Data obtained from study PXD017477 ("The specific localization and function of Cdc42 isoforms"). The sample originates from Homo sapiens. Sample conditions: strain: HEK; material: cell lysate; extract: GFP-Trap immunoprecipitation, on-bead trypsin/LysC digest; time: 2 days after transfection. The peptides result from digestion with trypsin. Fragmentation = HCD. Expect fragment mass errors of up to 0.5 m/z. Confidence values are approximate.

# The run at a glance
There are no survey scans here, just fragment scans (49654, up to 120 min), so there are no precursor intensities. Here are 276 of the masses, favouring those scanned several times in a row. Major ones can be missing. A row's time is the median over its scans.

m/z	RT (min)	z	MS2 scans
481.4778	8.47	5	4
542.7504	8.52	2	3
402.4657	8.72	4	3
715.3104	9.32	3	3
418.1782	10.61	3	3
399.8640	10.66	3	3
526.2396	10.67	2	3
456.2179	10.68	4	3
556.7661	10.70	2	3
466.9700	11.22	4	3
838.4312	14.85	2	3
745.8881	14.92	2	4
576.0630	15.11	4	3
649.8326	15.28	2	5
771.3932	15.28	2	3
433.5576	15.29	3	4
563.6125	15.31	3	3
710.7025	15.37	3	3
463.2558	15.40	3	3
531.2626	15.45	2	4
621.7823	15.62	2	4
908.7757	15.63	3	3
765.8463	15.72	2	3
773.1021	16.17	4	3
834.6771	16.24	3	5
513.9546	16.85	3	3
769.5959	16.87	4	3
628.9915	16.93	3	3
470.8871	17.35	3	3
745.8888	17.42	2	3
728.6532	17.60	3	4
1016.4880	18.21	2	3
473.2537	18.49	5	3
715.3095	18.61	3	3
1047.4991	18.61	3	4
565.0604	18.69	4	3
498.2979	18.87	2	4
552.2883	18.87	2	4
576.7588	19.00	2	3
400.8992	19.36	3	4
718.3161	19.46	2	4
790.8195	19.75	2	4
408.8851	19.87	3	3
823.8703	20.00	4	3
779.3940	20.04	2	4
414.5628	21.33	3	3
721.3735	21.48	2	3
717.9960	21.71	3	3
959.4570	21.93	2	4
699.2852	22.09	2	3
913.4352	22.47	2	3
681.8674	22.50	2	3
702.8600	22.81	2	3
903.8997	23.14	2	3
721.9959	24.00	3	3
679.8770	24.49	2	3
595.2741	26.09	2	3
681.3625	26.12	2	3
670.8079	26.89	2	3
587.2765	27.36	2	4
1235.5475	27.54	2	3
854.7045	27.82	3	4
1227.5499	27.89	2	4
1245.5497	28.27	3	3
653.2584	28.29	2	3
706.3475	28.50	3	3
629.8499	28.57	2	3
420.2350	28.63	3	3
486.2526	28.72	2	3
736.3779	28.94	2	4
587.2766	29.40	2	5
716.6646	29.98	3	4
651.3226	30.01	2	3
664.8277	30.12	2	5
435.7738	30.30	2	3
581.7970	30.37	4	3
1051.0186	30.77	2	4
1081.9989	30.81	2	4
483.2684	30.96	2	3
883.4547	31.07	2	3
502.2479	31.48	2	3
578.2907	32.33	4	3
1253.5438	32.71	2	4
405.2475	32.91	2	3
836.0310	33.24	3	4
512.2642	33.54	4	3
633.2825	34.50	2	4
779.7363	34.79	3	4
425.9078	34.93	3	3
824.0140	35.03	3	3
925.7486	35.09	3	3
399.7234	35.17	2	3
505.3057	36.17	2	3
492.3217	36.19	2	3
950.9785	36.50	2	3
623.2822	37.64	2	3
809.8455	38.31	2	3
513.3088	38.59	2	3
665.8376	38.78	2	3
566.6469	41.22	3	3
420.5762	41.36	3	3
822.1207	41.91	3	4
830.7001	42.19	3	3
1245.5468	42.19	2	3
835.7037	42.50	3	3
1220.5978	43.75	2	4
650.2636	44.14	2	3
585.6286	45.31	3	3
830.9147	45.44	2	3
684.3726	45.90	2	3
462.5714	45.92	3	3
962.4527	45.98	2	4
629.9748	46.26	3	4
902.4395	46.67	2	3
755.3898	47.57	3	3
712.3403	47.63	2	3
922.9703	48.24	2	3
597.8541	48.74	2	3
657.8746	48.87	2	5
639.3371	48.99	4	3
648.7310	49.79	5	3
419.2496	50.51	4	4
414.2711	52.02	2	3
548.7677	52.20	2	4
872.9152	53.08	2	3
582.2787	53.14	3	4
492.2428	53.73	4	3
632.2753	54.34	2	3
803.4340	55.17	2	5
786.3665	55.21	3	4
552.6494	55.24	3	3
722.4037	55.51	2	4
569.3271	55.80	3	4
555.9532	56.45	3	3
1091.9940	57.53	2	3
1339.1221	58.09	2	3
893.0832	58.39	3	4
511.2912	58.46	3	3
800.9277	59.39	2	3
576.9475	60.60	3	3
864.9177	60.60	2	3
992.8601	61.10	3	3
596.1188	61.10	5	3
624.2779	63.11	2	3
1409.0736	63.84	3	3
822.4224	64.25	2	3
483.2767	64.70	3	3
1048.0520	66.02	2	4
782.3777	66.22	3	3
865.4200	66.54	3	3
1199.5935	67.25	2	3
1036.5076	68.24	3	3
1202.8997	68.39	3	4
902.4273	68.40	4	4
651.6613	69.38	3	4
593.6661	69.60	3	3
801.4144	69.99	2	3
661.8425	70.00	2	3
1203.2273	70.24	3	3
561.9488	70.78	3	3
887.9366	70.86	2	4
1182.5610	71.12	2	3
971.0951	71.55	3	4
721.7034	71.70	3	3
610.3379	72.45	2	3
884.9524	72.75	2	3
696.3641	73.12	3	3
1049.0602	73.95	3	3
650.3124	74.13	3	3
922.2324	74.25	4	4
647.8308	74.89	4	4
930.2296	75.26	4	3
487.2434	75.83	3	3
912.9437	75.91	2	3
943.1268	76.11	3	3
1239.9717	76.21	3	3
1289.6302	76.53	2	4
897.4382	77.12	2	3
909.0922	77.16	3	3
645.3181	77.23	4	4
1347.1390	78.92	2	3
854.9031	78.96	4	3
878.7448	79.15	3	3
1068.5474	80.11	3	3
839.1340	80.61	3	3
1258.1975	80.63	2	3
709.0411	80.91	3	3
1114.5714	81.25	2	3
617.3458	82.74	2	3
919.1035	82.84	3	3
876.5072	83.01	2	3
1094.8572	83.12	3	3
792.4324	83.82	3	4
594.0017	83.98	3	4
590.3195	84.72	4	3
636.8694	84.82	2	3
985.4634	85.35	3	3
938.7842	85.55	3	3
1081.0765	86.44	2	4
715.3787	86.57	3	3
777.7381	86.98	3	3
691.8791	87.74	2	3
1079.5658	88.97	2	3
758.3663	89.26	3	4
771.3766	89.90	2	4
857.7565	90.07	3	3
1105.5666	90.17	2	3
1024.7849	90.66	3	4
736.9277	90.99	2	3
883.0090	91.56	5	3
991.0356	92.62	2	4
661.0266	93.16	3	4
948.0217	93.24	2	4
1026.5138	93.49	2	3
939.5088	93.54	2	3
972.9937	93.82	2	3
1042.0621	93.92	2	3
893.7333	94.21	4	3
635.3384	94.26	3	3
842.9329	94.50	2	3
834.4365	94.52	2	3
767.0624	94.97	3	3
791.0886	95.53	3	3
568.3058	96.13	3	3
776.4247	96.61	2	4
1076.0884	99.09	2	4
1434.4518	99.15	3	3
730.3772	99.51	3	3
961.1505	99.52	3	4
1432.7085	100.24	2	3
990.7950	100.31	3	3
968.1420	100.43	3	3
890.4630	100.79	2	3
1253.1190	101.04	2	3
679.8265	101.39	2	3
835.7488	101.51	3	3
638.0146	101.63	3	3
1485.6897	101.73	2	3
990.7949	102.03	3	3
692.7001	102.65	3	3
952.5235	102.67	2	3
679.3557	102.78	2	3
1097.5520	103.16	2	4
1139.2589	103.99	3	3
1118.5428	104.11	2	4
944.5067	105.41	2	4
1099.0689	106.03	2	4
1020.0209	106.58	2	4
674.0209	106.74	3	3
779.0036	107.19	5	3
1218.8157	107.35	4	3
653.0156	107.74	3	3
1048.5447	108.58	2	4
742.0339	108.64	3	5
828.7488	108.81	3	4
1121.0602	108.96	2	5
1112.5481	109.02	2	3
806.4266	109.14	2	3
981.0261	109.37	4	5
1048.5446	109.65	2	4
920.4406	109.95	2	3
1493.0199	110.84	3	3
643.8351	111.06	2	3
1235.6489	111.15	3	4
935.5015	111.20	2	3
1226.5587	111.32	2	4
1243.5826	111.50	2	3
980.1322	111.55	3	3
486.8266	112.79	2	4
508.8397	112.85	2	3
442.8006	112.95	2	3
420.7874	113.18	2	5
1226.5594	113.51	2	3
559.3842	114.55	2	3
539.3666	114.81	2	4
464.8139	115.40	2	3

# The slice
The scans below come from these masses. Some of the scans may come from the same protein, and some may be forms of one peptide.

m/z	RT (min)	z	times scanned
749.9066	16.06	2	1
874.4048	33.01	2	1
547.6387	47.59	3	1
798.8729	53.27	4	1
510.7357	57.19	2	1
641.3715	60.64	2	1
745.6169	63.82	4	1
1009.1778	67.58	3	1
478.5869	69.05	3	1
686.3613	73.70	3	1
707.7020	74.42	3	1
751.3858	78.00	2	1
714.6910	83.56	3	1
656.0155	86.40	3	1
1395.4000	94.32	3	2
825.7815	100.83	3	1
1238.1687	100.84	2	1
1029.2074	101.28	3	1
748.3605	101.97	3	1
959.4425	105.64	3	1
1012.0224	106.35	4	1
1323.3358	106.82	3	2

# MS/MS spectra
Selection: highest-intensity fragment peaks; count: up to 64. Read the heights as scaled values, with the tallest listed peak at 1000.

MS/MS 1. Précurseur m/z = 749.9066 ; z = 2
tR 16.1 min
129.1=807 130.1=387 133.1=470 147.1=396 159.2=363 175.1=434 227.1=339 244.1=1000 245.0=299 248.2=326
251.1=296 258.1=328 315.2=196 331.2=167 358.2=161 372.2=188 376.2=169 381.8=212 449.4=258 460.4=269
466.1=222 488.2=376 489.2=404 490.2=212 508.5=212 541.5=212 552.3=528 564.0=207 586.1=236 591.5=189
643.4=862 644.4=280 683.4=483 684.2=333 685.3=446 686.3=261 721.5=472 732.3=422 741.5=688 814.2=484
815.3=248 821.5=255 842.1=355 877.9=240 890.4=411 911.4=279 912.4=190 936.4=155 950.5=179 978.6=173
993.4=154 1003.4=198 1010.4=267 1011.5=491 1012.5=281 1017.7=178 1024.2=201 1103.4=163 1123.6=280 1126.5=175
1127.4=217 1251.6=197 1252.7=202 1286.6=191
Annotation: 147.1 y1; 248.2 y2; 376.2 y3; 489.2 y4; 685.3 y6; 1011.5 y9; 1126.5 y10; 564.0 y10²⁺; 488.2 b4; 814.2 b7; 911.4 b8; 1010.4 b9; 1123.6 b10; 1251.6 b11; 129.1 y1-H2O; 358.2 y3-H2O; 993.4 b9-NH3; 686.3 y6 13C; 815.3 b7 13C; 912.4 b8 13C; 1012.5 y9 13C
Interpretation: ICRDPQTPVLQTK - 90%

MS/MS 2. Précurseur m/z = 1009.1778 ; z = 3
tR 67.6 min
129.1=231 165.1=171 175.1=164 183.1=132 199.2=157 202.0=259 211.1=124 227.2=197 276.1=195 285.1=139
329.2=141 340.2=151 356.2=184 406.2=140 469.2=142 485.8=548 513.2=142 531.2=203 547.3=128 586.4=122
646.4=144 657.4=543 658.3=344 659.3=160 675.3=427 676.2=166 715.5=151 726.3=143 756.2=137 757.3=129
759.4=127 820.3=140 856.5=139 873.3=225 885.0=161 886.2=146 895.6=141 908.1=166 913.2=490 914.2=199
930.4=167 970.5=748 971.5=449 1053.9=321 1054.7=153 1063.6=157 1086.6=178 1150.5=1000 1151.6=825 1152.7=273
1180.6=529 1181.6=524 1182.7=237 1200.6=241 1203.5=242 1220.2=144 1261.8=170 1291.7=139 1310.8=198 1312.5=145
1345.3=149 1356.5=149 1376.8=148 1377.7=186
Annotation: 175.1 y1; 726.3 y6; 873.3 y7; 970.5 y8; 485.8 y8²⁺; 1180.6 y10; 756.2 y20³⁺; 202.0 b2; 531.2 b5; 759.4 b7; 1150.5 b21²⁺; 1200.6 b22²⁺; 908.1 b25³⁺; 1291.7 y11-H2O; 513.2 b5-H2O
Interpretation: SNLDTEVTTAKESPEIEPLPFTLAHER at M+1 - 90%

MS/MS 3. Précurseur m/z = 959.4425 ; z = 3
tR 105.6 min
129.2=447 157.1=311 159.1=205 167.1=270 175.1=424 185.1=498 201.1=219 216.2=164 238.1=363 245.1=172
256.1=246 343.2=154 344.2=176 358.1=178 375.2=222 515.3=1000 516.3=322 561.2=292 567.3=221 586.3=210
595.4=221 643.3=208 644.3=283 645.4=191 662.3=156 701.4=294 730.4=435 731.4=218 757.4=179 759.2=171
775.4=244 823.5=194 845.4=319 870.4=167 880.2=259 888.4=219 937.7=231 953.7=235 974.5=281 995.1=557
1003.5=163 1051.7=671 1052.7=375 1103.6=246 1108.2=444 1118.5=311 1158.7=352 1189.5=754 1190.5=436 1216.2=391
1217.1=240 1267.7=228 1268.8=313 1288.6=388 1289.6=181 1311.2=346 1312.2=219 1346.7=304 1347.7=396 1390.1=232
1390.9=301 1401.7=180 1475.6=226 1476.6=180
Annotation: 175.1 y1; 515.3 y4; 643.3 y5; 730.4 y6; 845.4 y7; 974.5 y8; 1189.5 y10; 595.4 y10²⁺; 1288.6 y11; 1401.7 y12; 759.2 y13²⁺; 823.5 y14²⁺; 880.2 y15²⁺; 937.7 y16²⁺; 995.1 y17²⁺; 1051.7 y18²⁺; 1108.2 y19²⁺; 1158.7 y20²⁺; 1216.2 y21²⁺; 1267.7 y22²⁺; 1311.2 y23²⁺; 1346.7 y24²⁺; 1390.1 y25²⁺; 185.1 b2; 256.1 b3; 343.2 b4; 561.2 b6; 662.3 b7; 775.4 b8; 888.4 b9; 1003.5 b10; 1118.5 b11; 1475.6 b14; 167.1 b2-H2O; 238.1 b3-H2O; 757.4 b8-H2O; 870.4 b9-H2O; 157.1 a2 or y1-H2O; 701.4 y12²⁺ or y18³⁺; 953.7 prec-H2O³⁺; 516.3 y4 13C; 731.4 y6 13C; 1190.5 y10 13C; 1289.6 y11 13C; 1476.6 b14 13C
Interpretation: PSASCDTLLDDIEDIVSQEDSKPQDR - 90%

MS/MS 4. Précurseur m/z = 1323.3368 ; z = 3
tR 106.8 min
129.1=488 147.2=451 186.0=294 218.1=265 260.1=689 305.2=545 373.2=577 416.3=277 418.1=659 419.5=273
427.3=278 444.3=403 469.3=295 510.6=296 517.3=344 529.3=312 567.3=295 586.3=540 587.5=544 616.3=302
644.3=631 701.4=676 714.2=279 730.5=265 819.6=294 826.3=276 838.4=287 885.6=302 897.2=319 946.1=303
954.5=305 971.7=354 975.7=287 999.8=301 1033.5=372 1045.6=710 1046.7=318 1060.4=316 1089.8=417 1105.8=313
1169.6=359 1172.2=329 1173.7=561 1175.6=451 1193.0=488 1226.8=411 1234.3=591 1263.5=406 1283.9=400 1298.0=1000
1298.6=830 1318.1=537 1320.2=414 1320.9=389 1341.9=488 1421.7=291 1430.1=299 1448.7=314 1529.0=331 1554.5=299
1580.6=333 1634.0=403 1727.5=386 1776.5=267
Annotation: 147.2 y1; 218.1 y2; 305.2 y3; 517.3 y5; 701.4 y7; 1045.6 y10; 1173.7 y11; 587.5 y11²⁺; 1320.9 y12; 1421.7 y13; 897.2 y16²⁺; 1033.5 y19²⁺; 999.8 y27³⁺; 1727.5 y31²⁺; 260.1 b2; 373.2 b3; 444.3 b4; 644.3 b6; 129.1 y1-H2O; 1554.5 y28-NH3²⁺; 427.3 b4-NH3; 826.3 b8-H2O; 416.3 a4; 954.5 b9-H2O or y17²⁺; 1089.8 b29³⁺ or y20²⁺; 1046.7 y10 13C
Interpretation: MQLAAESLQEADKWSTLSADIEETFKTQDIAVISAK - 99%

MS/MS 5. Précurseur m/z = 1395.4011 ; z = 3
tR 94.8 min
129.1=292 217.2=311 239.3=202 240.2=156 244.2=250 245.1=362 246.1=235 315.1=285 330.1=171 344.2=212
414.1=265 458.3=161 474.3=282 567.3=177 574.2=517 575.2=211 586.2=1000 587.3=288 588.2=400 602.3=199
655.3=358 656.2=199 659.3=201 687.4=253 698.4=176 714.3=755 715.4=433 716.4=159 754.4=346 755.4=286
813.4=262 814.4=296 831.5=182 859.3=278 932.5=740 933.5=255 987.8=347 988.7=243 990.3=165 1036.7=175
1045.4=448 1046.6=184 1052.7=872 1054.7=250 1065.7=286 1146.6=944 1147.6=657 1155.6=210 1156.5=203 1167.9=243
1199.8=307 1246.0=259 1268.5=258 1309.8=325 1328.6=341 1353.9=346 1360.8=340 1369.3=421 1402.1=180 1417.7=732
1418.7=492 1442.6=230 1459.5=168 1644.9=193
Annotation: no ion series assigned
Interpretation: no reliable match

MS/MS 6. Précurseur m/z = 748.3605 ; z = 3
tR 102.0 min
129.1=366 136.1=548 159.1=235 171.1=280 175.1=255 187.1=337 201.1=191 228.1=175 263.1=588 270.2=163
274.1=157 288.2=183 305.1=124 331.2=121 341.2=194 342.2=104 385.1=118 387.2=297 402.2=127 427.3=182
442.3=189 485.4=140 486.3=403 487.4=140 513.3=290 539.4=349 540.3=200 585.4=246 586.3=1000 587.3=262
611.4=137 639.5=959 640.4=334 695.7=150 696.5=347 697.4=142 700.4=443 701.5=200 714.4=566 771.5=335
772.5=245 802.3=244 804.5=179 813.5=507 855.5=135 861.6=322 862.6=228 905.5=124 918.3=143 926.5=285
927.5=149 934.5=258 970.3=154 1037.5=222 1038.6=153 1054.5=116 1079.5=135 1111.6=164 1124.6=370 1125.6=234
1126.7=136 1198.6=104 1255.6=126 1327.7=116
Annotation: 175.1 y1; 288.2 y2; 387.2 y3; 486.3 y4; 585.4 y5; 700.4 y6; 771.5 y7; 934.5 y8; 1037.5 y9; 1124.6 y10; 1255.6 y11; 187.1 b2; 274.1 b3; 270.2 y2-H2O; 159.1 a2; 136.1 Imm-Y; 487.4 y4 13C; 701.5 y6 13C; 1038.6 y9 13C; 1125.6 y10 13C
Interpretation: GESLADSVQTMSCYADVVVLR - 90%

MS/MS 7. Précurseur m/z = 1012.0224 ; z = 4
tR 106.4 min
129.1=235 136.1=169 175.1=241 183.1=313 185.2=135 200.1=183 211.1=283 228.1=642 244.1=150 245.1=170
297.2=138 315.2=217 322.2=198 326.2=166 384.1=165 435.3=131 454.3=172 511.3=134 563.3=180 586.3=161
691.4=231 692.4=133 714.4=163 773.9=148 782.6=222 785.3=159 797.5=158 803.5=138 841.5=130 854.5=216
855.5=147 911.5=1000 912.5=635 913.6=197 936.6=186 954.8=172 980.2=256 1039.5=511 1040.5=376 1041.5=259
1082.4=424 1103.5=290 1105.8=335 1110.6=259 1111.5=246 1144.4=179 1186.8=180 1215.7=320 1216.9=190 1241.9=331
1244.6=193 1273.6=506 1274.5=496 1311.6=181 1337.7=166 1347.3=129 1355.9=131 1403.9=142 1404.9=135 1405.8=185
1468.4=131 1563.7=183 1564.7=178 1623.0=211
Annotation: 175.1 y1; 322.2 y2; 435.3 y3; 563.3 y4; 691.4 y5; 854.5 y6; 911.5 y7; 1039.5 y8; 1110.6 y9; 1563.7 y13; 782.6 y13²⁺; 1082.4 y27³⁺; 1105.8 y28³⁺; 1215.7 y31³⁺; 1273.6 y33³⁺; 1311.6 y34³⁺; 228.1 b2; 315.2 b3; 245.1 b5²⁺; 1241.9 b22²⁺; 1468.4 b26²⁺; 211.1 b2-NH3; 297.2 b3-H2O; 384.1 b4-H2O; 785.3 b8-NH3; 1337.7 b24-H2O²⁺; 200.1 a2; 136.1 Imm-Y; 692.4 y5 13C; 855.5 y6 13C; 912.5 y7 13C; 1040.5 y8 13C; 1564.7 y13 13C
Interpretation: LNSSSELAPITWKEFANIHPFVPLDQAQGYQQLFR - 99%

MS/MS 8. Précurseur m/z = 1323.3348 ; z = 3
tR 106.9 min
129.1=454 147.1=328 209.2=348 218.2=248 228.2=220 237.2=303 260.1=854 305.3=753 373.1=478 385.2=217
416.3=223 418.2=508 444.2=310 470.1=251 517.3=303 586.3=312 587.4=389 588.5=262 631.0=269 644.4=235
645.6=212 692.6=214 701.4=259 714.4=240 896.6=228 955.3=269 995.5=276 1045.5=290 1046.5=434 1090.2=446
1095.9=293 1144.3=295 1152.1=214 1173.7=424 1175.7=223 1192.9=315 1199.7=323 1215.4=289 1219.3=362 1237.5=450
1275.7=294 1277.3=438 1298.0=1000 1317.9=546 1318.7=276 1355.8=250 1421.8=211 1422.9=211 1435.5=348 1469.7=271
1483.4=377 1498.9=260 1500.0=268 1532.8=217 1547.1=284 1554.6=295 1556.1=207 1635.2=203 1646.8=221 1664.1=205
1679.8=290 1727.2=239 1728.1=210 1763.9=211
The same precursor as scan 4 and at about the same time. Shared peaks include that scan's y3, y5, y7, y10, y11, y11²⁺, y13 and y31²⁺.
Annotation: 147.1 y1; 218.2 y2; 305.3 y3; 418.2 y4; 517.3 y5; 701.4 y7; 1045.5 y10; 1173.7 y11; 587.4 y11²⁺; 1421.8 y13; 1679.8 y15; 1090.2 y20²⁺; 1277.3 y23²⁺; 1498.9 y27²⁺; 1727.2 y31²⁺; 1152.1 y31³⁺; 1199.7 y33³⁺; 260.1 b2; 373.1 b3; 444.2 b4; 995.5 b18²⁺; 129.1 y1-H2O; 1532.8 y14-H2O; 644.4 b6 or b12²⁺; 1175.7 y32³⁺ or y22-NH3²⁺; 1422.9 y13 13C
Interpretation: MQLAAESLQEADKWSTLSADIEETFKTQDIAVISAK - 99%

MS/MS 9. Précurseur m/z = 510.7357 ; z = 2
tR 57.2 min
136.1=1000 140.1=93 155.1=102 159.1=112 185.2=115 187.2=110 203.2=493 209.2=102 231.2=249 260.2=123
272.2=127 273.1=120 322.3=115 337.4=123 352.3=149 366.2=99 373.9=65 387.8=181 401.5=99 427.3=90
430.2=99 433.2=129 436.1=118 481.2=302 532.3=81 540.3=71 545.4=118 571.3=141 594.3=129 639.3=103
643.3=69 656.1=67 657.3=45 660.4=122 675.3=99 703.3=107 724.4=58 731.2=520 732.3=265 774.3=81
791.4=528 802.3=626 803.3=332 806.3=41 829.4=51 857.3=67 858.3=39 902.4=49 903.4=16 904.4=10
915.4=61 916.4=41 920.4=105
Annotation: no ion series assigned
Interpretation: unidentified

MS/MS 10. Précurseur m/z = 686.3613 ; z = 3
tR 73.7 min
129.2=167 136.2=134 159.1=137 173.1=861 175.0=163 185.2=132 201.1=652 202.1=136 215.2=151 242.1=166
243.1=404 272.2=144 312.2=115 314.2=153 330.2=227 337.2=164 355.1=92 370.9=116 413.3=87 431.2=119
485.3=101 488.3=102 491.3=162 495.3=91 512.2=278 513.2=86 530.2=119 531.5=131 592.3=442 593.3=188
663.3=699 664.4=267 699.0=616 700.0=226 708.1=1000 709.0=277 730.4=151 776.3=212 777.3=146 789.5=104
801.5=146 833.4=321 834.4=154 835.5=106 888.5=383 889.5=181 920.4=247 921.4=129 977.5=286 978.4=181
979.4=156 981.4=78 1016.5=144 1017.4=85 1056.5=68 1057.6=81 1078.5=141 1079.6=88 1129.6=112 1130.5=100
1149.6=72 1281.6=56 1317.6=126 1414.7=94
Annotation: 175.0 y1; 491.3 y4; 592.3 y5; 663.3 y6; 776.3 y7; 833.4 y8; 920.4 y9; 977.5 y10; 1078.5 y11; 1149.6 y12; 1317.6 y14; 1414.7 y15; 708.1 y15²⁺; 201.1 b2; 314.2 b3; 530.2 b5; 1281.6 b14; 699.0 y15-H2O²⁺; 512.2 b5-H2O; 173.1 a2; 513.2 b5-H2O 13C; 593.3 y5 13C; 664.4 y6 13C; 834.4 y8 13C; 921.4 y9 13C; 1079.6 y11 13C
Interpretation: TVLSELPPAATGSGLATNVCR - 90%

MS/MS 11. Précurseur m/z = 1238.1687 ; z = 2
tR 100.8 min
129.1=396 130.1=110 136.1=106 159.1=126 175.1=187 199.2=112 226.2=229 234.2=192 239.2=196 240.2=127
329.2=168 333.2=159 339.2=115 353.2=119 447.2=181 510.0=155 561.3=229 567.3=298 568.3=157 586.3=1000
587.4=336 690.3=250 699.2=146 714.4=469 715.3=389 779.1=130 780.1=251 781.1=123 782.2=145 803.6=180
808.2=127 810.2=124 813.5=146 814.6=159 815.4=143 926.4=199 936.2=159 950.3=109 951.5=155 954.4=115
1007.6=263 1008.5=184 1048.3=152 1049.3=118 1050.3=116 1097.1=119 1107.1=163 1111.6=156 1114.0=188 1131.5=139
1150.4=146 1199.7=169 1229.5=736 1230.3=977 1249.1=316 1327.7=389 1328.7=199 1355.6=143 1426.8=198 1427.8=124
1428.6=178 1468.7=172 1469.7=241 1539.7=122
Annotation: 234.2 y2; 333.2 y3; 447.2 y4; 561.3 y5; 690.3 y6; 1007.6 y9; 1355.6 b11; 1468.7 b12; 129.1 y1-H2O; 353.2 b3-NH3; 567.3 b5-NH3; 1327.7 a11; 1229.5 prec-H2O²⁺; 1008.5 y9 13C
Interpretation: QQLLTLRELEMIGFIENNVSK - 90%

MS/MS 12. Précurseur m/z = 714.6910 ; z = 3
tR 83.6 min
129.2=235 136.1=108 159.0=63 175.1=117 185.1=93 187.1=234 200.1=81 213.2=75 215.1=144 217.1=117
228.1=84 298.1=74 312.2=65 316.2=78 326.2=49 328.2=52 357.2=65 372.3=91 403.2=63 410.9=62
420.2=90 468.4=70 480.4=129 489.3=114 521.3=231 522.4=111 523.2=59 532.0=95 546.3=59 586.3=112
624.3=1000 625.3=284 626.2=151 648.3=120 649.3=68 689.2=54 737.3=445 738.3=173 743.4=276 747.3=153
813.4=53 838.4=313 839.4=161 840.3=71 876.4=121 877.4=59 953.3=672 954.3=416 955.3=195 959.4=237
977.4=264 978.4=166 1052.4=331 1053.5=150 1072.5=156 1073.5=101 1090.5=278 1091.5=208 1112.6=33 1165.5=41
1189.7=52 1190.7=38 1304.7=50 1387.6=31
Annotation: 175.1 y1; 420.2 y3; 521.3 y4; 624.3 y5; 737.3 y6; 838.4 y7; 953.3 y8; 1052.4 y9; 1165.5 y10; 228.1 b2; 357.2 b3; 648.3 b5; 747.3 b6; 876.4 b7; 977.4 b8; 489.3 b8²⁺; 1090.5 b9; 1189.7 b10; 1304.7 b11; 403.2 y3-NH3; 689.2 y12-H2O²⁺; 959.4 b8-H2O; 1072.5 b9-H2O; 586.3 b10-H2O²⁺; 1387.6 b12-H2O; 200.1 a2; 136.1 Imm-Y; 625.3 y5 13C; 738.3 y6 13C; 839.4 y7 13C; 877.4 b7 13C; 954.3 y8 13C; 978.4 b8 13C; 1053.5 y9 13C; 1073.5 b9-H2O 13C; 1091.5 b9 13C; 1190.7 b10 13C
Interpretation: VKEYQVETIVDTLCTNMR - 90%

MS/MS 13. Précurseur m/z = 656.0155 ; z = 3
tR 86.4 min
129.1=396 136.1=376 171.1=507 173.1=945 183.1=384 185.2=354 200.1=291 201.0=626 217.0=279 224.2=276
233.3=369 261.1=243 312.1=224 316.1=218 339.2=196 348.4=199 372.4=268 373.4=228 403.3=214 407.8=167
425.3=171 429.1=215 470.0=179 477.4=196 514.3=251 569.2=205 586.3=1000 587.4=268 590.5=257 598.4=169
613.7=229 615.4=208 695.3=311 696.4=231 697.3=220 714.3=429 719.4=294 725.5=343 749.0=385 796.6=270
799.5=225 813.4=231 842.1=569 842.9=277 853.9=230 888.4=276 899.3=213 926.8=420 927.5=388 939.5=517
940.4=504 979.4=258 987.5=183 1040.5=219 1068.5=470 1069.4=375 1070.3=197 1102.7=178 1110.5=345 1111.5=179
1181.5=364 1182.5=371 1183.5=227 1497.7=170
Annotation: 477.4 y4; 719.4 y6; 939.5 y8; 1068.5 y9; 1181.5 y10; 749.0 y13²⁺; 842.1 y15²⁺; 926.8 y17²⁺; 171.1 b2; 514.3 b10²⁺; 129.1 y1-H2O; 615.4 b12-H2O²⁺; 136.1 Imm-Y; 1069.4 y9 13C
Interpretation: IGLSVSEVIEGYEIACRK - 90%

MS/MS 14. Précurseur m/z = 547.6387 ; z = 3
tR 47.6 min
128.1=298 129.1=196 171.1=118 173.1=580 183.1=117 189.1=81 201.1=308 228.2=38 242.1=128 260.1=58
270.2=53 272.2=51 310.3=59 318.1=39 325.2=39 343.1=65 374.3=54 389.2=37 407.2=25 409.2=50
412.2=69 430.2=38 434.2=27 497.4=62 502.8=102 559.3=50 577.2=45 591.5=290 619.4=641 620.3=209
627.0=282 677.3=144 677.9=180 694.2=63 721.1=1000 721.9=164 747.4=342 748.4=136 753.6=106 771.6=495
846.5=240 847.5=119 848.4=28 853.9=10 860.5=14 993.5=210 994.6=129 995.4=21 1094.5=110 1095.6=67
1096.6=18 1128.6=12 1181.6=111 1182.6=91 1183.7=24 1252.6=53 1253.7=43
Annotation: no ion series assigned
Interpretation: unidentified

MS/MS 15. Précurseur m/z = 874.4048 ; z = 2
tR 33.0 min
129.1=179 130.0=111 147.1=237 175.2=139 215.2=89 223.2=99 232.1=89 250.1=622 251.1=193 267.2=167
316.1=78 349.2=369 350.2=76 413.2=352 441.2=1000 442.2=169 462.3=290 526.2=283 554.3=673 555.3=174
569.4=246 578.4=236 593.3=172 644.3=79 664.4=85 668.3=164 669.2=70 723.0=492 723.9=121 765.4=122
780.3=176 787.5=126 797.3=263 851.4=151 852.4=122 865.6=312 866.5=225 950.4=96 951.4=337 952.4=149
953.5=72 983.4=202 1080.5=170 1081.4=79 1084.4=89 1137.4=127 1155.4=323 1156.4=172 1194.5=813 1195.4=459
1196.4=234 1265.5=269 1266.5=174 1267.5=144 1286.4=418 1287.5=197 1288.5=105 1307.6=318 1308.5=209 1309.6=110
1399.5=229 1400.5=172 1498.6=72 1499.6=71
Annotation: 250.1 y2; 349.2 y3; 462.3 y4; 593.3 y5; 664.4 y6; 765.4 y7; 951.4 y9; 1080.5 y10; 1194.5 y11; 1307.6 y12; 723.0 y13²⁺; 787.5 y14²⁺; 175.2 b2; 441.2 b4; 554.3 b5; 668.3 b6; 797.3 b7; 983.4 b9; 1084.4 b10; 1155.4 b11; 578.4 b11²⁺; 1286.4 b12; 1399.5 b13; 1498.6 b14; 129.1 y1-H2O; 232.1 y2-H2O; 780.3 b7-NH3; 1137.4 b11-H2O; 413.2 a4; 526.2 a5; 147.1 y1 or a2; 865.6 prec-H2O²⁺; 350.2 y3 13C; 442.2 b4 13C; 555.3 b5 13C; 669.2 b6 13C; 952.4 y9 13C; 1081.4 y10 13C; 1156.4 b11 13C; 1195.4 y11 13C; 1287.5 b12 13C; 1308.5 y12 13C; 1400.5 b13 13C; 1499.6 b14 13C
Interpretation: SSEHINEGETAMLVCK - 90%

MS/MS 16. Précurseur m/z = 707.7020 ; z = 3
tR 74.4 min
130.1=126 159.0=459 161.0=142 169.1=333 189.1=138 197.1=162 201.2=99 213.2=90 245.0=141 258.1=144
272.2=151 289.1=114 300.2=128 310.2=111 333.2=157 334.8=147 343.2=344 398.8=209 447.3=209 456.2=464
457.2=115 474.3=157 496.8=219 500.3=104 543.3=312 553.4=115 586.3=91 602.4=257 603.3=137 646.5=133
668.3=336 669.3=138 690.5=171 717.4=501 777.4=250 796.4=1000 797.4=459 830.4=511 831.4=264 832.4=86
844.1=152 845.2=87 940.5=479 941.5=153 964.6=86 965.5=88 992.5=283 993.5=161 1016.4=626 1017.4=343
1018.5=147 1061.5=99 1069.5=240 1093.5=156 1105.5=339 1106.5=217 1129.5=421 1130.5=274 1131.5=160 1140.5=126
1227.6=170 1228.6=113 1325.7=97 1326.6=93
Annotation: 343.2 y3; 474.3 y4; 602.4 y5; 717.4 y6; 830.4 y7; 1016.4 y8; 1129.5 y9; 1325.7 y11; 456.2 b4; 668.3 b6; 334.8 b6²⁺; 796.4 b7; 398.8 b7²⁺; 447.3 b8²⁺; 992.5 b9; 496.8 b9²⁺; 1105.5 b10; 646.5 b11²⁺; 553.4 b10²⁺ or b5; 159.0 Imm-W; 669.3 b6 13C; 797.4 b7 13C; 831.4 y7 13C; 993.5 b9 13C; 1017.4 y8 13C; 1106.5 b10 13C; 1130.5 y9 13C; 1326.6 y11 13C
Interpretation: RIADPDQPVLWLDQMPAR - 99%

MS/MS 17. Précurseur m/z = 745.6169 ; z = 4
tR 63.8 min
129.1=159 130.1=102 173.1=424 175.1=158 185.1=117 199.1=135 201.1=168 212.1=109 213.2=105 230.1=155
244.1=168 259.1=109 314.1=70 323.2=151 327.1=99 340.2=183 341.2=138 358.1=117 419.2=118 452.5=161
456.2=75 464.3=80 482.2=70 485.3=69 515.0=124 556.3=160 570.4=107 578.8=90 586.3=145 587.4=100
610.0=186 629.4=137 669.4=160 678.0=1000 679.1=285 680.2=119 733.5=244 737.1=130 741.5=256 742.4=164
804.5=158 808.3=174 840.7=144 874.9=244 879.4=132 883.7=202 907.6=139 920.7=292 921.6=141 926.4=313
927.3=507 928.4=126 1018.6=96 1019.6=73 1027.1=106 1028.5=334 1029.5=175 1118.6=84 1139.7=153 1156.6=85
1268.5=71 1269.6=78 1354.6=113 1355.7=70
Annotation: 175.1 y1; 419.2 y3; 556.3 y4; 669.4 y5; 927.3 y8; 464.3 y8²⁺; 1028.5 y9; 515.0 y9²⁺; 1156.6 y10; 578.8 y10²⁺; 629.4 y11²⁺; 1354.6 y12; 678.0 y12²⁺; 874.9 y23³⁺; 230.1 b2; 358.1 b3; 1027.1 b18²⁺; 733.5 y13-H2O²⁺; 212.1 b2-H2O; 340.2 b3-H2O; 741.5 prec-H2O⁴⁺; 928.4 y8 13C; 1029.5 y9 13C; 1355.7 y12 13C
Interpretation: QTQPPKGWLEAMEEPTQTGSNLHMLR - 99%

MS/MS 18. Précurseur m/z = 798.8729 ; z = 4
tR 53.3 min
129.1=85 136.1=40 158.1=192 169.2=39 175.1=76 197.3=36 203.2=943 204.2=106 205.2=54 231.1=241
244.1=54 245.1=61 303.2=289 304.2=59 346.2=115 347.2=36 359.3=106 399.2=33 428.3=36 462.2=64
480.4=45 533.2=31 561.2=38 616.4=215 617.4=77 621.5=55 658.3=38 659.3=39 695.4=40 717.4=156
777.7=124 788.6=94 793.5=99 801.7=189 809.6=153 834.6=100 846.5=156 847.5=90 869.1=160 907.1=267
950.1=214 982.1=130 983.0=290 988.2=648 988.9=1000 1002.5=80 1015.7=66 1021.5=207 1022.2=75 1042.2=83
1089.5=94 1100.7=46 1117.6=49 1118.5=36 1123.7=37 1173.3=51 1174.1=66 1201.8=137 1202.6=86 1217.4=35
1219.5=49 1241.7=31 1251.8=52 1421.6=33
Annotation: 175.1 y1; 303.2 y2; 616.4 y5; 717.4 y6; 359.3 y6²⁺; 846.5 y7; 480.4 y8²⁺; 1421.6 y12; 809.6 y14²⁺; 1042.2 y18²⁺; 1173.3 y20²⁺; 1201.8 y21²⁺; 801.7 y21³⁺; 834.6 y22³⁺; 869.1 y23³⁺; 907.1 y24³⁺; 950.1 y25³⁺; 1021.5 y27³⁺; 231.1 b2; 346.2 b3; 788.6 b14²⁺; 1117.6 b20²⁺; 1174.1 b21²⁺; 158.1 y1-NH3; 203.2 a2; 561.2 a5; 617.4 y5 13C; 847.5 y7 13C
Interpretation: MVDENCVGFDHTVKPVSDMELETPTDKR - 90%

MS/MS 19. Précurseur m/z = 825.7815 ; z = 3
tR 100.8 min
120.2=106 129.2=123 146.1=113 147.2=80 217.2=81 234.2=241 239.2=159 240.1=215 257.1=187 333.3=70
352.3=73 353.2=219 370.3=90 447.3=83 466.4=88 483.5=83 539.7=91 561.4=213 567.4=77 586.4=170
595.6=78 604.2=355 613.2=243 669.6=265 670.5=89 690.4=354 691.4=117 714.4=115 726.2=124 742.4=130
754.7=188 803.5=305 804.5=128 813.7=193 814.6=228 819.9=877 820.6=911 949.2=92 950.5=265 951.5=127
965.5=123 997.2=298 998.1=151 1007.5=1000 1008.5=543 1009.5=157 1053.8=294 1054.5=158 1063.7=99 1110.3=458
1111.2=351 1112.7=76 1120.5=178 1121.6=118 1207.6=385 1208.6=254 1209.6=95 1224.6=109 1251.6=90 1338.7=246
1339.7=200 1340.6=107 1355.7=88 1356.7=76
Same neutral mass as scan 11, in a different charge state and at about the same time. The peaks in common include that scan's b11, y2, y3, y4, y5, y6 and y9.
Annotation: 147.2 y1; 234.2 y2; 333.3 y3; 447.3 y4; 561.4 y5; 690.4 y6; 803.5 y7; 950.5 y8; 1007.5 y9; 1120.5 y10; 1251.6 y11; 997.2 y17²⁺; 1053.8 y18²⁺; 1110.3 y19²⁺; 257.1 b2; 370.3 b3; 1224.6 b10; 613.2 b10²⁺; 1355.7 b11; 217.2 y2-NH3; 239.2 b2-H2O; 240.1 b2-NH3; 352.3 b3-H2O; 353.2 b3-NH3; 466.4 b4-NH3; 567.4 b5-NH3; 965.5 b8-NH3; 604.2 b10-H2O²⁺; 669.6 b11-H2O²⁺; 754.7 b13-H2O²⁺; 949.2 b16-H2O²⁺; 1112.7 b19-H2O²⁺; 129.2 y1-H2O or b2²⁺; 819.9 prec-H2O³⁺; 120.2 Imm-F; 691.4 y6 13C; 804.5 y7 13C; 951.5 y8 13C; 1008.5 y9 13C; 1356.7 b11 13C
Interpretation: QQLLTLRELEMIGFIENNVSK - 99%

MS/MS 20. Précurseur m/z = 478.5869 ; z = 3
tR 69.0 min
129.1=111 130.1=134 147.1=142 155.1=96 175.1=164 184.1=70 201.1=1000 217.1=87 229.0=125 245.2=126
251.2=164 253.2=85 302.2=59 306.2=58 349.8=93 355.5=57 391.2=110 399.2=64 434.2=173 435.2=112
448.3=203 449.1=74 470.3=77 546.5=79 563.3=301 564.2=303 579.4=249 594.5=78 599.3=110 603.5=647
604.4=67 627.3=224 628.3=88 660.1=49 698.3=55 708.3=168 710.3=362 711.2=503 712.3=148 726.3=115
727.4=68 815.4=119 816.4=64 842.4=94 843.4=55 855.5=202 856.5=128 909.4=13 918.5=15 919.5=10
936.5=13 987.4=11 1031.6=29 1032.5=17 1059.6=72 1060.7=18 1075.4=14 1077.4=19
Annotation: 147.1 y1; 391.2 y3; 448.3 y4; 579.4 y5; 708.3 y6; 936.5 y8; 603.5 y10²⁺; 660.1 y11²⁺; 229.0 b2; 627.3 b5; 726.3 b6; 855.5 b7; 129.1 y1-H2O; 130.1 y1-NH3; 594.5 y10-H2O²⁺; 201.1 a2; 470.3 a4; 449.1 y4 13C; 628.3 b5 13C; 727.4 b6 13C; 856.5 b7 13C
Interpretation: DLIREVEMGPFK - 99%

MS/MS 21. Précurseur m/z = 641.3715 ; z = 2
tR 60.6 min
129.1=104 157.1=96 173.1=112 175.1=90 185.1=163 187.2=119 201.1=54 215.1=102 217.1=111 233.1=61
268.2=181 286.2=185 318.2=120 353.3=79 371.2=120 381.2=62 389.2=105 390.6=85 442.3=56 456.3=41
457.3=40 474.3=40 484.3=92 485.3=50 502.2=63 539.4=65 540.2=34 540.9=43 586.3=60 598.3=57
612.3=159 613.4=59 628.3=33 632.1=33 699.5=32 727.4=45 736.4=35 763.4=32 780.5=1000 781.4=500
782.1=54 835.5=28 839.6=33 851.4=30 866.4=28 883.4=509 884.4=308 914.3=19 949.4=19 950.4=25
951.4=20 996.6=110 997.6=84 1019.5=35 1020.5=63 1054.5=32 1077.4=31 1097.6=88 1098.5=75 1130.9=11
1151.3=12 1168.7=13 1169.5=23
Annotation: 175.1 y1; 612.3 y5; 780.5 y7; 390.6 y7²⁺; 883.4 y8; 442.3 y8²⁺; 996.6 y9; 1097.6 y10; 1168.7 y11; 185.1 b2; 286.2 b3; 502.2 b5; 763.4 y7-NH3; 268.2 b3-H2O; 381.2 b4-H2O; 484.3 b5-H2O; 371.2 a4; 474.3 a5; 157.1 a2 or y1-H2O; 613.4 y5 13C; 781.4 y7 13C; 884.4 y8 13C; 997.6 y9 13C; 1098.5 y10 13C
Interpretation: LATLCPAPVLQR - 90%

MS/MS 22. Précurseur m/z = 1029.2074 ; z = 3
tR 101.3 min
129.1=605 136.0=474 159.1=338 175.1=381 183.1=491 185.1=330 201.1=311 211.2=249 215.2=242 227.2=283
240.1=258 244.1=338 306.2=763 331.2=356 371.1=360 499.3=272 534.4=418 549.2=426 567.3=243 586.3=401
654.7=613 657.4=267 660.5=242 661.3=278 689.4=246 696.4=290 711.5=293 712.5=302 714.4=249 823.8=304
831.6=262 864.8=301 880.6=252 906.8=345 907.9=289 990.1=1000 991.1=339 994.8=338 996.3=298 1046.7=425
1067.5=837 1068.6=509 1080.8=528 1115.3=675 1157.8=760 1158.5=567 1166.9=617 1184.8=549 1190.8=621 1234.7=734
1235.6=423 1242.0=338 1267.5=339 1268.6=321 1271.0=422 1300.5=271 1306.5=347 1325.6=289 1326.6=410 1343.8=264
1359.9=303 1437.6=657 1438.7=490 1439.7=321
Annotation: 331.2 y3; 499.3 y5; 1067.5 y11; 534.4 y11²⁺; 1437.6 y15; 696.4 b6; 1325.6 b12; 1158.5 b22²⁺; 129.1 a1 or y1-H2O; 159.1 Imm-W; 1068.6 y11 13C; 1438.7 y15 13C
Interpretation: RPLDVDWTLATGPLLPSADPPCSLAPAPSK - 90%

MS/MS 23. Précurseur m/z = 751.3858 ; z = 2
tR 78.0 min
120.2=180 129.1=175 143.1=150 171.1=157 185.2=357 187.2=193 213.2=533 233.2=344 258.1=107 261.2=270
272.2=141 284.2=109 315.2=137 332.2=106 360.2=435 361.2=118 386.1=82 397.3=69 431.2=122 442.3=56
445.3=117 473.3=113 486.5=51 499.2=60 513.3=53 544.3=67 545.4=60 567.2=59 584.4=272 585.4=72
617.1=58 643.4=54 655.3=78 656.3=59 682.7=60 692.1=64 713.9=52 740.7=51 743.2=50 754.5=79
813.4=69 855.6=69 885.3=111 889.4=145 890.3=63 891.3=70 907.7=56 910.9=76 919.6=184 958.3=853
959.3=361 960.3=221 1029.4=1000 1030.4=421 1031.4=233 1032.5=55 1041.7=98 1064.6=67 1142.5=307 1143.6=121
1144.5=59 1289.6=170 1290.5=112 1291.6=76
Annotation: no ion series assigned
Interpretation: unknown

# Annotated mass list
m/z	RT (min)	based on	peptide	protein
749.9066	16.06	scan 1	ICRDPQTPVLQTK	TPX2
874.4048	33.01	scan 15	SSEHINEGETAMLVCK	BSG
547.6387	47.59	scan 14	unknown	-
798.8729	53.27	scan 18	MVDENCVGFDHTVKPVSDMELETPTDKR	CAD
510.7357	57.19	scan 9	unknown	-
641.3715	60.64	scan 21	LATLCPAPVLQR	CAND2
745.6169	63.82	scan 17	QTQPPKGWLEAMEEPTQTGSNLHMLR	CAND2
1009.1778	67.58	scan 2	SNLDTEVTTAKESPEIEPLPFTLAHER at M+1	BIRC6
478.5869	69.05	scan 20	DLIREVEMGPFK	CAND2
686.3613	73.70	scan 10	TVLSELPPAATGSGLATNVCR	CAND2
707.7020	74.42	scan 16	RIADPDQPVLWLDQMPAR	TTC13
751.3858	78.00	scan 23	unknown	-
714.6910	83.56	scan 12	VKEYQVETIVDTLCTNMR	CAND2
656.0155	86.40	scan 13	IGLSVSEVIEGYEIACRK	CCT8
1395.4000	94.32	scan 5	unknown	-
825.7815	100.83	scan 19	QQLLTLRELEMIGFIENNVSK	TRIP13
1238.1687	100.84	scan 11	QQLLTLRELEMIGFIENNVSK	TRIP13
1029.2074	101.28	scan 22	RPLDVDWTLATGPLLPSADPPCSLAPAPSK	C15orf39
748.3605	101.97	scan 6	GESLADSVQTMSCYADVVVLR	CAD
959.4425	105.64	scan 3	PSASCDTLLDDIEDIVSQEDSKPQDR	CDKAL1
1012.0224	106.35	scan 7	LNSSSELAPITWKEFANIHPFVPLDQAQGYQQLFR	GLDC
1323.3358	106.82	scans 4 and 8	MQLAAESLQEADKWSTLSADIEETFKTQDIAVISAK	COG7

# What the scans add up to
- Scans 6 and 18: 2 peptides of Multifunctional protein CAD (CAD, P27708). These scans cover residues 782-809 and 2004-2024 of its 2225 residues.
- Scans 10, 12, 17, 20 and 21: 5 peptides of Cullin-associated NEDD8-dissociated protein 2 (CAND2, O75155). These scans cover residues 79-96, 112-132, 406-431, 1066-1077 and 1135-1146 of its 1236 residues.